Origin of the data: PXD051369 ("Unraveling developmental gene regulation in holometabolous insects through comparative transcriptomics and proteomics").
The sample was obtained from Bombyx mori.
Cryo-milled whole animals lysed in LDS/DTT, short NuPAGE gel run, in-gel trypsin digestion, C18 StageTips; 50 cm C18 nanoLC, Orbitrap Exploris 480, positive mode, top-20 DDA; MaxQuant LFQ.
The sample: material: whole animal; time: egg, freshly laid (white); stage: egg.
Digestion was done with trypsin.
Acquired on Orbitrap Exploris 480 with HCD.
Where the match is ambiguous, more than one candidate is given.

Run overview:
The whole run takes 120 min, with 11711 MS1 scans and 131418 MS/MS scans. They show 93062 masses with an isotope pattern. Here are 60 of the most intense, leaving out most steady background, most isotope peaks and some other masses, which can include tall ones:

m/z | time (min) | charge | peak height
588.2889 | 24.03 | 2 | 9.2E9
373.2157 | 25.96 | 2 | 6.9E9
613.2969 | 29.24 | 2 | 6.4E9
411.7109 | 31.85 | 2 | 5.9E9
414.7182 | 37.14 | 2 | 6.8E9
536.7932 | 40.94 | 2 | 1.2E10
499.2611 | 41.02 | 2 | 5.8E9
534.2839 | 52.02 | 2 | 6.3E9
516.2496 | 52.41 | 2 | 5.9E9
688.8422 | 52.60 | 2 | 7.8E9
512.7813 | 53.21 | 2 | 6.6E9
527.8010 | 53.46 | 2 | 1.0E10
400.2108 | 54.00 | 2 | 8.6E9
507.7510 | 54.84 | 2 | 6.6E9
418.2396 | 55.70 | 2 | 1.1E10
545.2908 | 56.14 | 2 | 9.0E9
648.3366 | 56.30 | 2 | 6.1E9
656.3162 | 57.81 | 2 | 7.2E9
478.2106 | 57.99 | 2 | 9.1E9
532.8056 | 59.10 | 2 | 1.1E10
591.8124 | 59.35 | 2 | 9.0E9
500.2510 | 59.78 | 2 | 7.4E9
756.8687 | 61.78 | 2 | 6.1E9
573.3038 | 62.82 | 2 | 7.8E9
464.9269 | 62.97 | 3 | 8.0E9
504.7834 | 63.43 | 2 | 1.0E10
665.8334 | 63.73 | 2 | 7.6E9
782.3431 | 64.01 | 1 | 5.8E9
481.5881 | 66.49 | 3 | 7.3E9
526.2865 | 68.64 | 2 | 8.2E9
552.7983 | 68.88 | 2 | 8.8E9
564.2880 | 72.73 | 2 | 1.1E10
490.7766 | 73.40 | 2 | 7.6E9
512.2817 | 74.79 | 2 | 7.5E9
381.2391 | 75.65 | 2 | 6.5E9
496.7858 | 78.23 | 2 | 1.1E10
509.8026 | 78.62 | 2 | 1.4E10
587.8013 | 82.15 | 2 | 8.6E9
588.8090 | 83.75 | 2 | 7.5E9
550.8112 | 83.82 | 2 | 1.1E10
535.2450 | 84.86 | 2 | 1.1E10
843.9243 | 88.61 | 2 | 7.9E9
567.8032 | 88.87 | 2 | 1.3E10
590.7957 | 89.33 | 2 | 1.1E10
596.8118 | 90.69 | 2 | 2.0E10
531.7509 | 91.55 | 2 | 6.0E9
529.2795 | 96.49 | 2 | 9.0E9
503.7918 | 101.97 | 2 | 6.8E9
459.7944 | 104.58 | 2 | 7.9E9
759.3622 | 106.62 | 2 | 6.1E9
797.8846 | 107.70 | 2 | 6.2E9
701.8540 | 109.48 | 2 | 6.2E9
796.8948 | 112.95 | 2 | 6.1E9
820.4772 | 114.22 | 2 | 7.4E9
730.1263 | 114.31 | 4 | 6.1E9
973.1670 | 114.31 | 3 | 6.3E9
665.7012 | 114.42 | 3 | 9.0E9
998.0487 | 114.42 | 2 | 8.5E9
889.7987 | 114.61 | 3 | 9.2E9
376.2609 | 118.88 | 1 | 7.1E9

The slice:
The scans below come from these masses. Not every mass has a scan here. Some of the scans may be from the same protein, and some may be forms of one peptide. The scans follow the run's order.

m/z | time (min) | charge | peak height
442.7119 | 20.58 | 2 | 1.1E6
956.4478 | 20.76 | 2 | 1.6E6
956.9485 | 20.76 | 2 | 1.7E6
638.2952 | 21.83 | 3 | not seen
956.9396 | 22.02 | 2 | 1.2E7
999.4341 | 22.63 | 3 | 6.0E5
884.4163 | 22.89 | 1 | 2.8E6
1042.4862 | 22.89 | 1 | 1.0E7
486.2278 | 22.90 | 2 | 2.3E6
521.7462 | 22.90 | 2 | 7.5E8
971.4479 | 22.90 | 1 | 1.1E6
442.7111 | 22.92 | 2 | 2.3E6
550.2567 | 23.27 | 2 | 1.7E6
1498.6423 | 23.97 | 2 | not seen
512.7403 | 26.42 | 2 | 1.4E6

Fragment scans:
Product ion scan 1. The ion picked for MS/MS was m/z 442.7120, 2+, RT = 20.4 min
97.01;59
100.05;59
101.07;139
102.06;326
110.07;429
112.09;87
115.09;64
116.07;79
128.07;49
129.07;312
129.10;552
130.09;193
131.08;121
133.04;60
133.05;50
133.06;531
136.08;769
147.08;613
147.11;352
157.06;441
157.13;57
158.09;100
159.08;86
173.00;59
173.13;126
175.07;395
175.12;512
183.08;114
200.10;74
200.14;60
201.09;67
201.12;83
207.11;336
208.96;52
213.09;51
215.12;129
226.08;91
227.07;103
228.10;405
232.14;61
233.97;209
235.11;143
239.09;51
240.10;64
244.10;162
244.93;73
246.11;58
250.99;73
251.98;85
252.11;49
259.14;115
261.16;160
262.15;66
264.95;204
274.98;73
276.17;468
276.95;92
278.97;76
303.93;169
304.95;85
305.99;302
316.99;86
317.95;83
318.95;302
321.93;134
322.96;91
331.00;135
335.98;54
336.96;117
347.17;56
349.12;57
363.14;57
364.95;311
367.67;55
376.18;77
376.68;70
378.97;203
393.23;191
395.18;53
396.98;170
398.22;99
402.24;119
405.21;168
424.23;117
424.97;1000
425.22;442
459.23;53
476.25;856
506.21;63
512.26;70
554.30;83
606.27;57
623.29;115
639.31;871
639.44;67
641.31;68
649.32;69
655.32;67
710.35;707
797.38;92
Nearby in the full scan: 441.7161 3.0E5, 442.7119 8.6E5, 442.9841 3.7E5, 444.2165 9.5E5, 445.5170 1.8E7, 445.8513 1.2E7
Peptide: SSAYAETR
Certainty: confident, 99%
Ions assigned: Imm-E 102.06, Imm-R-NH3 112.09, Imm-Y 136.08, a2 147.08, b2-H2O 157.06, y1-NH3 158.09, b2 175.07, y1 175.12, b3-H2O 228.10, b3 246.11, y2-NH3 259.14, y2 276.17, y6-NH3(2+) 347.17, y3 405.21, y4-NH3 459.23, y4 476.25, y5 639.31, y6 710.35, y7 797.38

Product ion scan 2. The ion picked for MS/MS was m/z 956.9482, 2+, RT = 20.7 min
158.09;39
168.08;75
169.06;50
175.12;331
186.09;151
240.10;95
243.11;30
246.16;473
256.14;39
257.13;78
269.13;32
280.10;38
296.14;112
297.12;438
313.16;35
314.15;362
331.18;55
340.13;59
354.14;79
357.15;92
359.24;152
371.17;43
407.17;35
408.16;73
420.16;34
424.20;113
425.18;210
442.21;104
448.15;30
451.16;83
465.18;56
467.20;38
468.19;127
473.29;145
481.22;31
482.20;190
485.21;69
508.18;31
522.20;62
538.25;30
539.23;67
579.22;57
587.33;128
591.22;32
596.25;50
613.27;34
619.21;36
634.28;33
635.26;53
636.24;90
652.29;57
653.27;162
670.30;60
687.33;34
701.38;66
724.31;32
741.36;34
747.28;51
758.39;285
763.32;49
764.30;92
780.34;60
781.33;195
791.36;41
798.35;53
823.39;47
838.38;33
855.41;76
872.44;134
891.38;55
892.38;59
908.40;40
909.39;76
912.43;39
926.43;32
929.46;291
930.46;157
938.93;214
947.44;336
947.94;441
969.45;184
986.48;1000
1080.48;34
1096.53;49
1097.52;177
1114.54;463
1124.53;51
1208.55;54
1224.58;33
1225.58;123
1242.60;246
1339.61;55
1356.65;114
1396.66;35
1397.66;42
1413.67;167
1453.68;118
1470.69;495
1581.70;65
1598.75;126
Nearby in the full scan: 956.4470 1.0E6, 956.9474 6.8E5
Peptide: QGQQGGNQQGGNGNNNIAR picked at isotope +1
Certainty: confident, 99%
Ions assigned: a2 158.09, b2-H2O 168.08, b2-NH3 169.06, y1 175.12, b2 186.09, internal NQ 243.11, y2 246.16, internal QQ 257.13, b3-H2O 296.14, b3-NH3 297.12, b3 314.15, internal QGGN 357.15, y3 359.24, internal NQQ 371.17, b4-H2O 424.20, b4-NH3 425.18, b4 442.21, y4 473.29, b5-H2O 481.22, b5-NH3 482.20, b6-NH3 539.23, y5 587.33, b7-NH3 653.27, b7 670.30, y6 701.38, y7 758.39, b8-H2O 780.34, b8-NH3 781.33, y16-NH3(2+) 791.36, b8 798.35, y8-NH3 855.41, y8 872.44, b9-H2O 908.40, b9-NH3 909.39, y9-NH3 912.43, y9 929.46, p-H2O(2+) 947.44, p-NH3(2+) 947.94, y10-NH3 969.45, y10 986.48, y11-NH3 1097.52, y11 1114.54, y12-NH3 1225.58, y12 1242.60, y13-NH3 1339.61, y13 1356.65, y14 1413.67, y15 1470.69, y16 1598.75

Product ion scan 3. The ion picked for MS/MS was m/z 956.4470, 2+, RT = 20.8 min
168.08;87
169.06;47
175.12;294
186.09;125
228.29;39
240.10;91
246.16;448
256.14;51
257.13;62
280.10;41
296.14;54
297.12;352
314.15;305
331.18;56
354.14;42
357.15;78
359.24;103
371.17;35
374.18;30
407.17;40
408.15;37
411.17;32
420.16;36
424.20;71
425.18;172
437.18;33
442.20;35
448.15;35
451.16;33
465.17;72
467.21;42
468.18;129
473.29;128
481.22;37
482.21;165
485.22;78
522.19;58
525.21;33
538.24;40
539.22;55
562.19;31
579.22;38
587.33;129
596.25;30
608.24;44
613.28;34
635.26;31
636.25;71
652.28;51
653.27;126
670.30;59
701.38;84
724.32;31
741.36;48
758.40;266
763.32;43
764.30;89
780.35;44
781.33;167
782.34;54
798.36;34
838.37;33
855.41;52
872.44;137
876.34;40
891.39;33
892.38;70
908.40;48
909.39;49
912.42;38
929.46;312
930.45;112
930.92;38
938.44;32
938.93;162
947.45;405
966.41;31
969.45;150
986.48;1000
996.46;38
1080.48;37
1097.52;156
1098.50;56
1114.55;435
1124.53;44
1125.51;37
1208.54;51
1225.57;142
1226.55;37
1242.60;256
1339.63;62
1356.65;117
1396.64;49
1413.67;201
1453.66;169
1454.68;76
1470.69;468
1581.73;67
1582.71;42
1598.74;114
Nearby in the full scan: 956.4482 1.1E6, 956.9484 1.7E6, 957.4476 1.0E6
Peptide: QGQQGGNQQGGNGNNNIAR
Certainty: confident, 99%
Ions assigned: b2-H2O 168.08, b2-NH3 169.06, y1 175.12, b2 186.09, y2 246.16, internal QQ 257.13, b3-H2O 296.14, b3-NH3 297.12, b3 314.15, internal QGGN 357.15, y3 359.24, internal NQQ 371.17, b4-H2O 424.20, b4-NH3 425.18, b4 442.20, y4 473.29, b5-H2O 481.22, b5-NH3 482.21, b6-H2O 538.24, b6-NH3 539.22, y5 587.33, b7-H2O 652.28, b7-NH3 653.27, b7 670.30, y6 701.38, y7 758.40, b8-H2O 780.35, b8-NH3 781.33, b8 798.36, y8-NH3 855.41, y8 872.44, b9-H2O 908.40, b9-NH3 909.39, y9 929.46, p-H2O(2+) 947.45, b10-NH3 966.41, y10-NH3 969.45, y10 986.48, y11-NH3 1097.52, y11 1114.55, y12-NH3 1225.57, y12 1242.60, y13-NH3 1339.63, y13 1356.65, y14-NH3 1396.64, y14 1413.67, y15-NH3 1453.66, y15 1470.69, y16-NH3 1581.73, y16 1598.74

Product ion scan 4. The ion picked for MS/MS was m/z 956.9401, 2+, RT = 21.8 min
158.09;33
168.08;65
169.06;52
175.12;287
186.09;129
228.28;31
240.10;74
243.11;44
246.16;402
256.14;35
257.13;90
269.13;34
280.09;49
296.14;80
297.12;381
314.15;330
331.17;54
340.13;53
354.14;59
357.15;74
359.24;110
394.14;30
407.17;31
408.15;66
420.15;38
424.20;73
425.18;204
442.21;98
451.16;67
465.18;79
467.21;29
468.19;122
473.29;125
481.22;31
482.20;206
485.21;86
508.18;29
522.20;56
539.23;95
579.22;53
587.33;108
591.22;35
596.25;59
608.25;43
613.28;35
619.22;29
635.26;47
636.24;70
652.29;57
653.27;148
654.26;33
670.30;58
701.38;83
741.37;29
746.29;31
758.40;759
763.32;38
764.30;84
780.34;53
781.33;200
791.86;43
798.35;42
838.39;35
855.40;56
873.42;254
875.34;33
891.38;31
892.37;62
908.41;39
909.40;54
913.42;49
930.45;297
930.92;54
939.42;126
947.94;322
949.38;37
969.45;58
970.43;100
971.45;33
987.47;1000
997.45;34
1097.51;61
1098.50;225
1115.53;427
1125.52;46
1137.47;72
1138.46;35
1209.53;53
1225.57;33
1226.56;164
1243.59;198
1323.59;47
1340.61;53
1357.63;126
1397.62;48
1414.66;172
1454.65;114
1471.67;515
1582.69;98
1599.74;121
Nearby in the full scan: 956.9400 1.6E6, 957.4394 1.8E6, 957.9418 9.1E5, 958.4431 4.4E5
Against scan 3, this peptide measures about 0.99 Da heavier. The peaks in common include that scan's b8, y1, y2, y3, y4, y5, y6 and y7. Shifted by that mass: scan 3's y8 to 873.42, y9 to 930.45, y10 to 987.47, y11 to 1115.53, y12 to 1243.59.
Peptide: QGQQGGNQQGGN[+0.9840]GNNNIAR
Certainty: confident, 99%
Ions assigned: a2 158.09, b2-H2O 168.08, b2-NH3 169.06, y1 175.12, b2 186.09, internal NQ 243.11, y2 246.16, internal QQ 257.13, b3-H2O 296.14, b3-NH3 297.12, b3 314.15, internal QGGN 357.15, y3 359.24, b4-H2O 424.20, b4-NH3 425.18, b4 442.21, y4 473.29, b5-H2O 481.22, b5-NH3 482.20, b6-NH3 539.23, y5 587.33, b7-H2O 652.29, b7-NH3 653.27, b7 670.30, y6 701.38, y7-NH3 741.37, y7 758.40, b8-H2O 780.34, b8-NH3 781.33, y16-NH3(2+) 791.86, b8 798.35, y8 873.42, b9-H2O 908.41, y9-NH3 913.42, y9 930.45, p-H2O(2+) 947.94, y10-NH3 970.43, y10 987.47, y11-NH3 1098.50, y11 1115.53, b12-H2O 1137.47, b12-NH3 1138.46, y12-NH3 1226.56, y12 1243.59, y13-NH3 1340.61, y13 1357.63, y14-NH3 1397.62, y14 1414.66, y15-NH3 1454.65, y15 1471.67, y16-NH3 1582.69, y16 1599.74

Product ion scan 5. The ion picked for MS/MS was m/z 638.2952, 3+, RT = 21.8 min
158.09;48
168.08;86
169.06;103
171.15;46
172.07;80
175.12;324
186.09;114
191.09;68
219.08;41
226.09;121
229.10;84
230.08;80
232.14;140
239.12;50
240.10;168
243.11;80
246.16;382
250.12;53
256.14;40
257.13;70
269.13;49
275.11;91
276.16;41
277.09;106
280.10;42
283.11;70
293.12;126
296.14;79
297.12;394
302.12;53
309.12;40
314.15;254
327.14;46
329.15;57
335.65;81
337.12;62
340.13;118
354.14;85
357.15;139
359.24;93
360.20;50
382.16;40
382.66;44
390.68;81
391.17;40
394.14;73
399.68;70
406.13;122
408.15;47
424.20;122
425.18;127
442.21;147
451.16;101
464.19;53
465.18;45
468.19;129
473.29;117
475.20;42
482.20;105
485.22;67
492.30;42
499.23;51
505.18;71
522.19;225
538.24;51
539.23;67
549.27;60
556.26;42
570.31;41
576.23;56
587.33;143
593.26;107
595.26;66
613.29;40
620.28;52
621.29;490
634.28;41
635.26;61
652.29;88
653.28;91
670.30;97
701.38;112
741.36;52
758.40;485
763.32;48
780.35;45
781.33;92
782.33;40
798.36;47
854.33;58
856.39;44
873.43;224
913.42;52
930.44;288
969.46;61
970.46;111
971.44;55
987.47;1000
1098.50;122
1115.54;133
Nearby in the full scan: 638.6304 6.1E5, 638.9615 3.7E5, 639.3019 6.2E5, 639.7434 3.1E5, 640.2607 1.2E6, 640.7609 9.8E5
Same neutral mass as scan 4, in a different charge state and at about the same time. Recurring here: scan 4's y4, y5, y6, y7, y8, y9, y10 and y11.
Peptide: QGQQGGNQQGGN[+0.9840]GNNNIAR
Certainty: confident, 99%
Ions assigned: a2 158.09, b2-H2O 168.08, b2-NH3 169.06, internal GN 172.07, y1 175.12, b2 186.09, internal NN 229.10, internal GGN[+0.9840] 230.08, internal NQ 243.11, y2 246.16, internal QQ 257.13, b3-H2O 296.14, b3-NH3 297.12, b3 314.15, internal QGGN 357.15, y3 359.24, b4-H2O 424.20, b4-NH3 425.18, b4 442.21, y4 473.29, b5-NH3 482.20, b5 499.23, b6-H2O 538.24, b6-NH3 539.23, b6 556.26, y5-NH3 570.31, y5 587.33, b7-H2O 652.29, b7-NH3 653.28, b7 670.30, y6 701.38, y7-NH3 741.36, y7 758.40, b8-H2O 780.35, b8-NH3 781.33, b8 798.36, y8-NH3 856.39, y8 873.43, y9-NH3 913.42, y9 930.44, y10 987.47, y11-NH3 1098.50, y11 1115.54

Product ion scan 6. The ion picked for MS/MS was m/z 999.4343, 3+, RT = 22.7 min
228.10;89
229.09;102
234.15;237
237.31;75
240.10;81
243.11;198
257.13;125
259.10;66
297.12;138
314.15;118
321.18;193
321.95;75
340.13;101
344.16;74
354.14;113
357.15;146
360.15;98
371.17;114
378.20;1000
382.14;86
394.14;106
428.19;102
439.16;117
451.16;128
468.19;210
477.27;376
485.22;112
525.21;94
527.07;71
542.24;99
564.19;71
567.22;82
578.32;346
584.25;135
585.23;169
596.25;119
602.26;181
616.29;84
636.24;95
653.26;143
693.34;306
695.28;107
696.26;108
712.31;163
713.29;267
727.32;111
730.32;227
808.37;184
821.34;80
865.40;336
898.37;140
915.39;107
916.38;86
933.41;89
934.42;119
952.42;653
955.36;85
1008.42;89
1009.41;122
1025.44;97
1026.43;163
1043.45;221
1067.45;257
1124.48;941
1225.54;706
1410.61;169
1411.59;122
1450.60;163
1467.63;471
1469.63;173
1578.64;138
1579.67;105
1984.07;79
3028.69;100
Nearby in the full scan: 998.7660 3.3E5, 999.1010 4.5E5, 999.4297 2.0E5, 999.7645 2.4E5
Peptide: TSGNGGQQGQQGGNQQGGQTGDSGDDTVGSSK picked at isotope +2
Certainty: probable, 95%
Ions assigned: b3-H2O 228.10, internal GNG 229.09, y2 234.15, internal NQ 243.11, internal QQ 257.13, internal SGN 259.10, internal GQQ 314.15, y3 321.18, internal NGGQ 357.15, b4 360.15, internal NQQ 371.17, y4 378.20, y5 477.27, y6 578.32, b7-H2O 584.25, b7-NH3 585.23, b7 602.26, y7 693.34, b8-H2O 712.31, b8-NH3 713.29, b8 730.32, y8 808.37, y9 865.40, b10-NH3 898.37, b10 915.39, y10-H2O 934.42, y10 952.42, b11-H2O 1025.44, b11-NH3 1026.43, b11 1043.45, y11 1067.45, y12 1124.48, y13 1225.54, y15 1410.61, y16-NH3 1450.60, y16 1467.63, y17-NH3 1578.64

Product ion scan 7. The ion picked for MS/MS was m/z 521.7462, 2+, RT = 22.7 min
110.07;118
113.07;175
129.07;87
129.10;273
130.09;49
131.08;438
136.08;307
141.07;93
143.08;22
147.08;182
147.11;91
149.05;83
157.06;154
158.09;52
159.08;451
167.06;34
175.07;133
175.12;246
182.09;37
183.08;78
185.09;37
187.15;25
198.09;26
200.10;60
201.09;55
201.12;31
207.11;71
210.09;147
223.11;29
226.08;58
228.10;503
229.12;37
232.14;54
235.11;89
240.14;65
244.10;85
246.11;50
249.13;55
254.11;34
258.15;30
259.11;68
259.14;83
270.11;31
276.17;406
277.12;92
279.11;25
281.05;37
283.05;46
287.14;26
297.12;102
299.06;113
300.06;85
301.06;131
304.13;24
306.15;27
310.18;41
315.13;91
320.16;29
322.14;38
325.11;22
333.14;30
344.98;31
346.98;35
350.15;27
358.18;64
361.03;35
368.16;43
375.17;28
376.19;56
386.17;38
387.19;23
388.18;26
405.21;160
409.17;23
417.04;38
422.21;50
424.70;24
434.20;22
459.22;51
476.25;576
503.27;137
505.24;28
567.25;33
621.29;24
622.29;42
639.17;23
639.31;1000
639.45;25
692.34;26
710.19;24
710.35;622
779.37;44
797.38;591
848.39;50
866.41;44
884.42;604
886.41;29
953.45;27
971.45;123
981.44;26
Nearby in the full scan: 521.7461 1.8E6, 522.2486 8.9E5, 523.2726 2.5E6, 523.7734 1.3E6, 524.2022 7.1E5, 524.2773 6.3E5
Compared with scan 1, the neutral mass is about 158.07 Da heavier. The peaks in common include that scan's y1, y2, y3, y4, y5, y6 and y7. Moved by the same mass: that scan's b2 to 333.14 (b4 here).
Peptide: ASSSAYAETR
Certainty: confident, 99%
Ions assigned: a2 131.08, Imm-Y 136.08, b2-H2O 141.07, internal SS-CO 147.08, internal SS-H2O 157.06, y1-NH3 158.09, b2 159.08, internal SS 175.07, y1 175.12, internal AE-H2O 183.08, internal AE 201.09, internal AY-CO 207.11, b3-H2O 228.10, internal AY 235.11, b3 246.11, y2-NH3 259.14, y2 276.17, internal SAY-H2O 304.13, internal AYA 306.15, b4-H2O 315.13, y5(2+) 320.16, internal SAY 322.14, b4 333.14, b5-H2O 386.17, y3-NH3 388.18, y3 405.21, internal SSAY 409.17, y8-NH3(2+) 434.20, y4-NH3 459.22, y4 476.25, y5-NH3 622.29, y5 639.31, y6-H2O 692.34, y6 710.35, y7-H2O 779.37, y7 797.38, y8-H2O 866.41, y8 884.42, y9 971.45

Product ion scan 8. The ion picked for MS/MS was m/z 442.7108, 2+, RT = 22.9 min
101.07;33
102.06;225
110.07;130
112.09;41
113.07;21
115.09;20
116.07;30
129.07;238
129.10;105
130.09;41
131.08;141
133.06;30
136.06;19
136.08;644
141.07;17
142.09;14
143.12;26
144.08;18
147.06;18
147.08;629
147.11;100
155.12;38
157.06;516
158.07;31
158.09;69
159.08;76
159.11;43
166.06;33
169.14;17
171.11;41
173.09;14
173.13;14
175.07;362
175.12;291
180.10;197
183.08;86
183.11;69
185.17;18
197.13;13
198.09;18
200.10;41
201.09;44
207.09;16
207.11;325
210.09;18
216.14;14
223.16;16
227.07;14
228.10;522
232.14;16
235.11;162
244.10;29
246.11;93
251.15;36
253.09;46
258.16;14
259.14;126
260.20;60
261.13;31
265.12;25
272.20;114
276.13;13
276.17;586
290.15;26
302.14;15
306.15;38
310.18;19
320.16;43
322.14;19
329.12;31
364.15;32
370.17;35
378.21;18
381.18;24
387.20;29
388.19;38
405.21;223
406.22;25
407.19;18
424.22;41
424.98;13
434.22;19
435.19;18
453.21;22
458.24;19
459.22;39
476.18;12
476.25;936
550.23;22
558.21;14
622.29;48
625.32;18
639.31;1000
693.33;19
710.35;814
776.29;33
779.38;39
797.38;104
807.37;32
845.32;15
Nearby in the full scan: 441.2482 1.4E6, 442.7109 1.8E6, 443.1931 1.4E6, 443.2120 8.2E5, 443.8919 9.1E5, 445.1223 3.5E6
Same precursor as scan 1, but 2 min later. Recurring here: scan 1's b3, y1, y2, y3, y4, y5, y6 and y7.
Peptide: SSAYAETR
Certainty: confident, 99%
Ions assigned: Imm-E 102.06, Imm-R-NH3 112.09, internal SA-CO 131.08, Imm-Y 136.08, internal SA-H2O 141.07, a2 147.08, b2-H2O 157.06, b2-H2O isotope 158.07, y1-NH3 158.09, internal SA 159.08, internal AE-CO 173.09, b2 175.07, y1 175.12, internal AE-H2O 183.08, internal AE 201.09, internal AY-CO 207.11, b3-H2O 228.10, internal AY 235.11, b3 246.11, y2-H2O 258.16, y2-NH3 259.14, y2 276.17, internal AET 302.14, internal AYA 306.15, y5(2+) 320.16, internal SAY 322.14, internal YAE 364.15, y3-H2O 387.20, y3-NH3 388.19, y3 405.21, y4-H2O 458.24, y4-NH3 459.22, y4 476.25, y5-NH3 622.29, y5 639.31, y6-NH3 693.33, y6 710.35, y7-H2O 779.38, y7 797.38

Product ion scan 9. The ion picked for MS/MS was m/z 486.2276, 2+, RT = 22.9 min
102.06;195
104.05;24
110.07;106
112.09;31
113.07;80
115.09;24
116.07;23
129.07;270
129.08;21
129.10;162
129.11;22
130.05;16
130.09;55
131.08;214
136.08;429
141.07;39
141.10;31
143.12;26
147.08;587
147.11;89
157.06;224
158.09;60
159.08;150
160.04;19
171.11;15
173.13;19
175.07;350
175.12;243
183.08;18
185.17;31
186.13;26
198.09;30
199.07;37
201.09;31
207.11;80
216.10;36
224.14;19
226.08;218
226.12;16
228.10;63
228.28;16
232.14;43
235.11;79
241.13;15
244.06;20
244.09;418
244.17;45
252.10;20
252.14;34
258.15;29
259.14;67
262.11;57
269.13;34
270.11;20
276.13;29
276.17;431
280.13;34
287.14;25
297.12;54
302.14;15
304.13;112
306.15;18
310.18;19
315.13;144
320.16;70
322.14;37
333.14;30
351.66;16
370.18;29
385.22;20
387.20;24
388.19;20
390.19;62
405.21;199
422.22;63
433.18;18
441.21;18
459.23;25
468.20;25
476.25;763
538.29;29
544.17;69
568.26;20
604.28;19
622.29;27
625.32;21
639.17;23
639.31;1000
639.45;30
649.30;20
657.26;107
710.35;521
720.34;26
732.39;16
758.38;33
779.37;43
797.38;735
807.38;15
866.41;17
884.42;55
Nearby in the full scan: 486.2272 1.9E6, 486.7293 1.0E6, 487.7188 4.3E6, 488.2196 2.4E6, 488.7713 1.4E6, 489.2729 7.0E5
Relative to scan 7, the neutral mass is about 71.04 Da lighter. The two peak together, so the shorter may have broken off the longer in the ion source. Recurring here: that scan's y2, y3, y4, y5, y5(2+), y6, y7 and y8. Moved by the same mass: scan 7's b3 to 175.07 (b2 here), b4 to 262.11 (b3 here).
Peptide: SSSAYAETR
Certainty: confident, 99%
Ions assigned: Imm-E 102.06, Imm-R-NH3 112.09, Imm-R 129.11, internal SA-CO 131.08, Imm-Y 136.08, internal SA-H2O 141.07, a2 147.08, b2-H2O 157.06, y1-NH3 158.09, internal SA 159.08, b2 175.07, y1 175.12, internal AE-H2O 183.08, internal AE 201.09, internal AY-CO 207.11, internal AY 235.11, b3-H2O 244.09, y2-NH3 259.14, b3 262.11, y2 276.17, internal AET 302.14, internal SAY-H2O 304.13, b4-H2O 315.13, y5(2+) 320.16, internal SAY 322.14, b4 333.14, y3-H2O 387.20, y3-NH3 388.19, y7-H2O(2+) 390.19, y3 405.21, y4-NH3 459.23, y4 476.25, y5-NH3 622.29, y5 639.31, y6 710.35, y7-H2O 779.37, y7 797.38, y8-H2O 866.41, y8 884.42

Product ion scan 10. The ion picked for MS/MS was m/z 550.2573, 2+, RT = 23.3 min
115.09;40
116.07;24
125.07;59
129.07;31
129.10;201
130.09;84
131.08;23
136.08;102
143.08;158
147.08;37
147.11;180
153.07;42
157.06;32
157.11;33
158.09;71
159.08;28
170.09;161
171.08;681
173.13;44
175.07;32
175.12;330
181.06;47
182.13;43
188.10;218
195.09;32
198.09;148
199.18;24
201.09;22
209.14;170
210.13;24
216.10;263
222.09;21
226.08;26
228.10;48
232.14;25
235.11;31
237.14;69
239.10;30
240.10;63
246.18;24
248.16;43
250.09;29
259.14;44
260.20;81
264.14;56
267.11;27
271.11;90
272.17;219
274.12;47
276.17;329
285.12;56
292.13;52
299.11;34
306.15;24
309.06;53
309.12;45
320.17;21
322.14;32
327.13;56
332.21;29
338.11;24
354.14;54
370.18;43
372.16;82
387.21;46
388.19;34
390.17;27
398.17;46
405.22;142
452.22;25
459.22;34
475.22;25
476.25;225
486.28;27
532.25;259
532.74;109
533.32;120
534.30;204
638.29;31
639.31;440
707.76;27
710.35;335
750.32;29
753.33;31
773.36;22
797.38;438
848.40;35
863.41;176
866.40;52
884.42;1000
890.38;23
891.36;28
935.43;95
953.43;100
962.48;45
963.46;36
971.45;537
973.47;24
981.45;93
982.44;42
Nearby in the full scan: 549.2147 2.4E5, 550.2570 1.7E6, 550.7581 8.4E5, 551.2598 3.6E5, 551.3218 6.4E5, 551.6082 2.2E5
Against scan 7, the neutral mass is about 57.02 Da heavier. The peaks in common include scan 7's y2, y3, y4, y5, y6, y7, y8 and y9. Moved by the same mass: that scan's b2 to 216.10, b4 to 390.17.
Peptide: [+57.0215]-ASSSAYAETR
Certainty: probable, 85%
Close rivals: anything else - unlikely, 15%
Ions assigned: b1 129.07, internal SA-CO 131.08, Imm-Y 136.08, internal SS-CO 147.08, internal SS-H2O 157.06, y1-H2O 157.11, y1-NH3 158.09, internal SA 159.08, internal SS 175.07, y1 175.12, a2 188.10, b2-H2O 198.09, internal AE 201.09, b2 216.10, y2-NH3 259.14, y2 276.17, b3-H2O 285.12, internal SAY 322.14, b4-H2O 372.16, y3-H2O 387.21, b4 390.17, y3 405.22, y4-NH3 459.22, y4 476.25, y5 639.31, y6 710.35, y7 797.38, y8-H2O 866.40, y8 884.42, y9-H2O 953.43, y9 971.45

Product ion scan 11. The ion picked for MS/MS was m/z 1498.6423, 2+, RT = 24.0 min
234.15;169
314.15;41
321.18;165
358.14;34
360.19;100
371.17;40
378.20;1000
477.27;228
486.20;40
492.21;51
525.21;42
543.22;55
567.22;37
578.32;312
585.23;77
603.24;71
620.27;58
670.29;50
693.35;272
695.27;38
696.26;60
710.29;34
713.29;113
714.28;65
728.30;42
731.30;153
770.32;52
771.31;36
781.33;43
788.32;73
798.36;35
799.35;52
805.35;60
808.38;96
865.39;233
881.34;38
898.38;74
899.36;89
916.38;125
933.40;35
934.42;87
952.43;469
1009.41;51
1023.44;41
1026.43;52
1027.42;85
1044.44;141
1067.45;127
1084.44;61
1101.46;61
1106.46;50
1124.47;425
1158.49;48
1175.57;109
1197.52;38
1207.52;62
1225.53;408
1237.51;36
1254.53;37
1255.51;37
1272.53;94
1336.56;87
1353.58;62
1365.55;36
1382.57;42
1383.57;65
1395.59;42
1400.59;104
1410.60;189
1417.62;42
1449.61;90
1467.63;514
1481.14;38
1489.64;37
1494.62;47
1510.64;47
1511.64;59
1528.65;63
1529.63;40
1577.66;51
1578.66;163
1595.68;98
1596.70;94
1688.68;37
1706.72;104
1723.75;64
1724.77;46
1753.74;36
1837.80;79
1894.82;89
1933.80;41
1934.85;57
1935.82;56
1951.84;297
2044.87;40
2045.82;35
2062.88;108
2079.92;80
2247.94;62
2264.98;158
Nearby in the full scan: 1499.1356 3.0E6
Peptide: TSGN[+0.9840]GGQQGQQGGNQQGGQTGDSGDDTVGSSK picked at isotope +1
Certainty: probable, 85%
Close rivals: anything else - unlikely, 15%
Ions assigned: y2 234.15, internal GQQ 314.15, y3 321.18, internal N[+0.9840]GGQ 358.14, y4-H2O 360.19, internal NQQ 371.17, y4 378.20, y5 477.27, y6 578.32, b7-H2O 585.23, b7 603.24, y7 693.35, b8-H2O 713.29, b8-NH3 714.28, b8 731.30, b9-H2O 770.32, b9 788.32, y17(2+) 798.36, y8 808.38, y9 865.39, b10-H2O 898.38, b10-NH3 899.36, b10 916.38, y10-H2O 934.42, y10 952.43, b11-H2O 1026.43, b11-NH3 1027.42, b11 1044.44, y11 1067.45, b12-NH3 1084.44, b12 1101.46, y12-H2O 1106.46, y12 1124.47, b13 1158.49, y13-H2O 1207.52, y13 1225.53, b14-H2O 1254.53, b14-NH3 1255.51, b14 1272.53, y14-NH3 1336.56, y14 1353.58, b15-H2O 1382.57, b15-NH3 1383.57, y30-NH3(2+) 1395.59, b15 1400.59, y15 1410.60, y16-H2O 1449.61, y16 1467.63, p-NH3(2+) 1489.64, b16-H2O 1510.64, b16-NH3 1511.64, b16 1528.65, y17-H2O 1577.66, y17-NH3 1578.66, y17 1595.68, y18-NH3 1706.72, y18 1723.75, b19-NH3 1753.74, y19 1837.80, y20 1894.82, y21-H2O 1933.80, y21 1951.84, y22-NH3 2062.88, y22 2079.92, y24-NH3 2247.94, y24 2264.98

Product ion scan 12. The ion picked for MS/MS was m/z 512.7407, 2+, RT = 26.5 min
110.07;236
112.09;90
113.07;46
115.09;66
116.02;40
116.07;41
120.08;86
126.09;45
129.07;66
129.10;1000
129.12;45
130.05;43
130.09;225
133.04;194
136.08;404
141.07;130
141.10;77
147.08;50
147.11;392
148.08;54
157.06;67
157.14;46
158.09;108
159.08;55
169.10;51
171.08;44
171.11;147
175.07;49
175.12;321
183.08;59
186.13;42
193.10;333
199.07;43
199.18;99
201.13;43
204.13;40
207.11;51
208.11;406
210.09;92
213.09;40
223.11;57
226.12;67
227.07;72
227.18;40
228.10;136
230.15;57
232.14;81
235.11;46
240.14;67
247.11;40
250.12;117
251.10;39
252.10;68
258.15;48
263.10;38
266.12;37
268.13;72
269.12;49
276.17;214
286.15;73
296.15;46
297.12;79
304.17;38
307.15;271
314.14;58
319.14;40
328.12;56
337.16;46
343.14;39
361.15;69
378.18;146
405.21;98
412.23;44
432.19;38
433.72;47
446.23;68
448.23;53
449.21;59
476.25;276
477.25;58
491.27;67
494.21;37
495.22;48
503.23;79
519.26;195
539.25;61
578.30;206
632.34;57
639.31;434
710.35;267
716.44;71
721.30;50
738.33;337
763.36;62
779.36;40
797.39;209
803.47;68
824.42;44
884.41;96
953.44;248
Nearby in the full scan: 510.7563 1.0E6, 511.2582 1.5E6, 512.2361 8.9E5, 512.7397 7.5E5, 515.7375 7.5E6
Compared with scan 7, this peptide measures about 18.01 Da lighter. Recurring here: scan 7's y1, y2, y3, y4, y5, y6, y7 and y8. Moved by the same mass: scan 7's b2 to 141.07, b3 to 228.10, y9 to 953.44.
Peptide: AS[-18.0106]SSAYAETR
Certainty: likely, 80%
Close rivals: ASS[-18.0106]SAYAETR - unlikely, 5%
Positional isomers that this scan does not fully resolve.
Ions assigned (best match): Imm-R-NH3 112.09, a2 113.07, Imm-R 129.12, Imm-Y 136.08, b2 141.07, y1-NH3 158.09, y1 175.12, b3-H2O 210.09, b3 228.10, y2 276.17, b4-H2O 297.12, y3 405.21, y4 476.25, y5 639.31, y6 710.35, y7-H2O 779.36, y7 797.39, y8 884.41, y9 953.44

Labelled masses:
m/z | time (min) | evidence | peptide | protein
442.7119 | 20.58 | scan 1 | SSAYAETR | Cuticle protein (A0A8R2R2C0)
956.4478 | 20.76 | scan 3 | QGQQGGNQQGGNGNNNIAR | Cuticle protein (A0A8R2R2C0)
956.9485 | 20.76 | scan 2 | QGQQGGNQQGGNGNNNIAR picked at isotope +1 | Cuticle protein (A0A8R2R2C0)
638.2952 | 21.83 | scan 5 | QGQQGGNQQGGN[+0.9840]GNNNIAR | Cuticle protein (A0A8R2R2C0)
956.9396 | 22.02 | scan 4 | QGQQGGNQQGGN[+0.9840]GNNNIAR | Cuticle protein (A0A8R2R2C0)
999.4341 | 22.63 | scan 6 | TSGNGGQQGQQGGNQQGGQTGDSGDDTVGSSK picked at isotope +2 | Cuticle protein (A0A8R2R2C0)
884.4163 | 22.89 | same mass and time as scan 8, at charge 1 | SSAYAETR | Cuticle protein (A0A8R2R2C0)
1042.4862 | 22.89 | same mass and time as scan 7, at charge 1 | ASSSAYAETR | Cuticle protein (A0A8R2R2C0)
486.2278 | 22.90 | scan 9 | SSSAYAETR | Cuticle protein (A0A8R2R2C0)
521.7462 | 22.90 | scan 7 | ASSSAYAETR | Cuticle protein (A0A8R2R2C0)
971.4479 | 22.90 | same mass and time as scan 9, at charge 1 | SSSAYAETR | Cuticle protein (A0A8R2R2C0)
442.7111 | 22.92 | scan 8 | SSAYAETR | Cuticle protein (A0A8R2R2C0)
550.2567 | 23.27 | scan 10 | [+57.0215]-ASSSAYAETR | Cuticle protein (A0A8R2R2C0)
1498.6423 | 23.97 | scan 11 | TSGN[+0.9840]GGQQGQQGGNQQGGQTGDSGDDTVGSSK picked at isotope +1 | Cuticle protein (A0A8R2R2C0)
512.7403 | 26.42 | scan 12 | AS[-18.0106]SSAYAETR (site uncertain) | Cuticle protein (A0A8R2R2C0)

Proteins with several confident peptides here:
- Scans 1, 2, 3, 4, 5, 6, 7, 8, 9, 10, 11 and 12: 5 peptides of Cuticle protein (A0A8R2R2C0). These scans cover residues 154-172 and 188-229 of its 359 residues.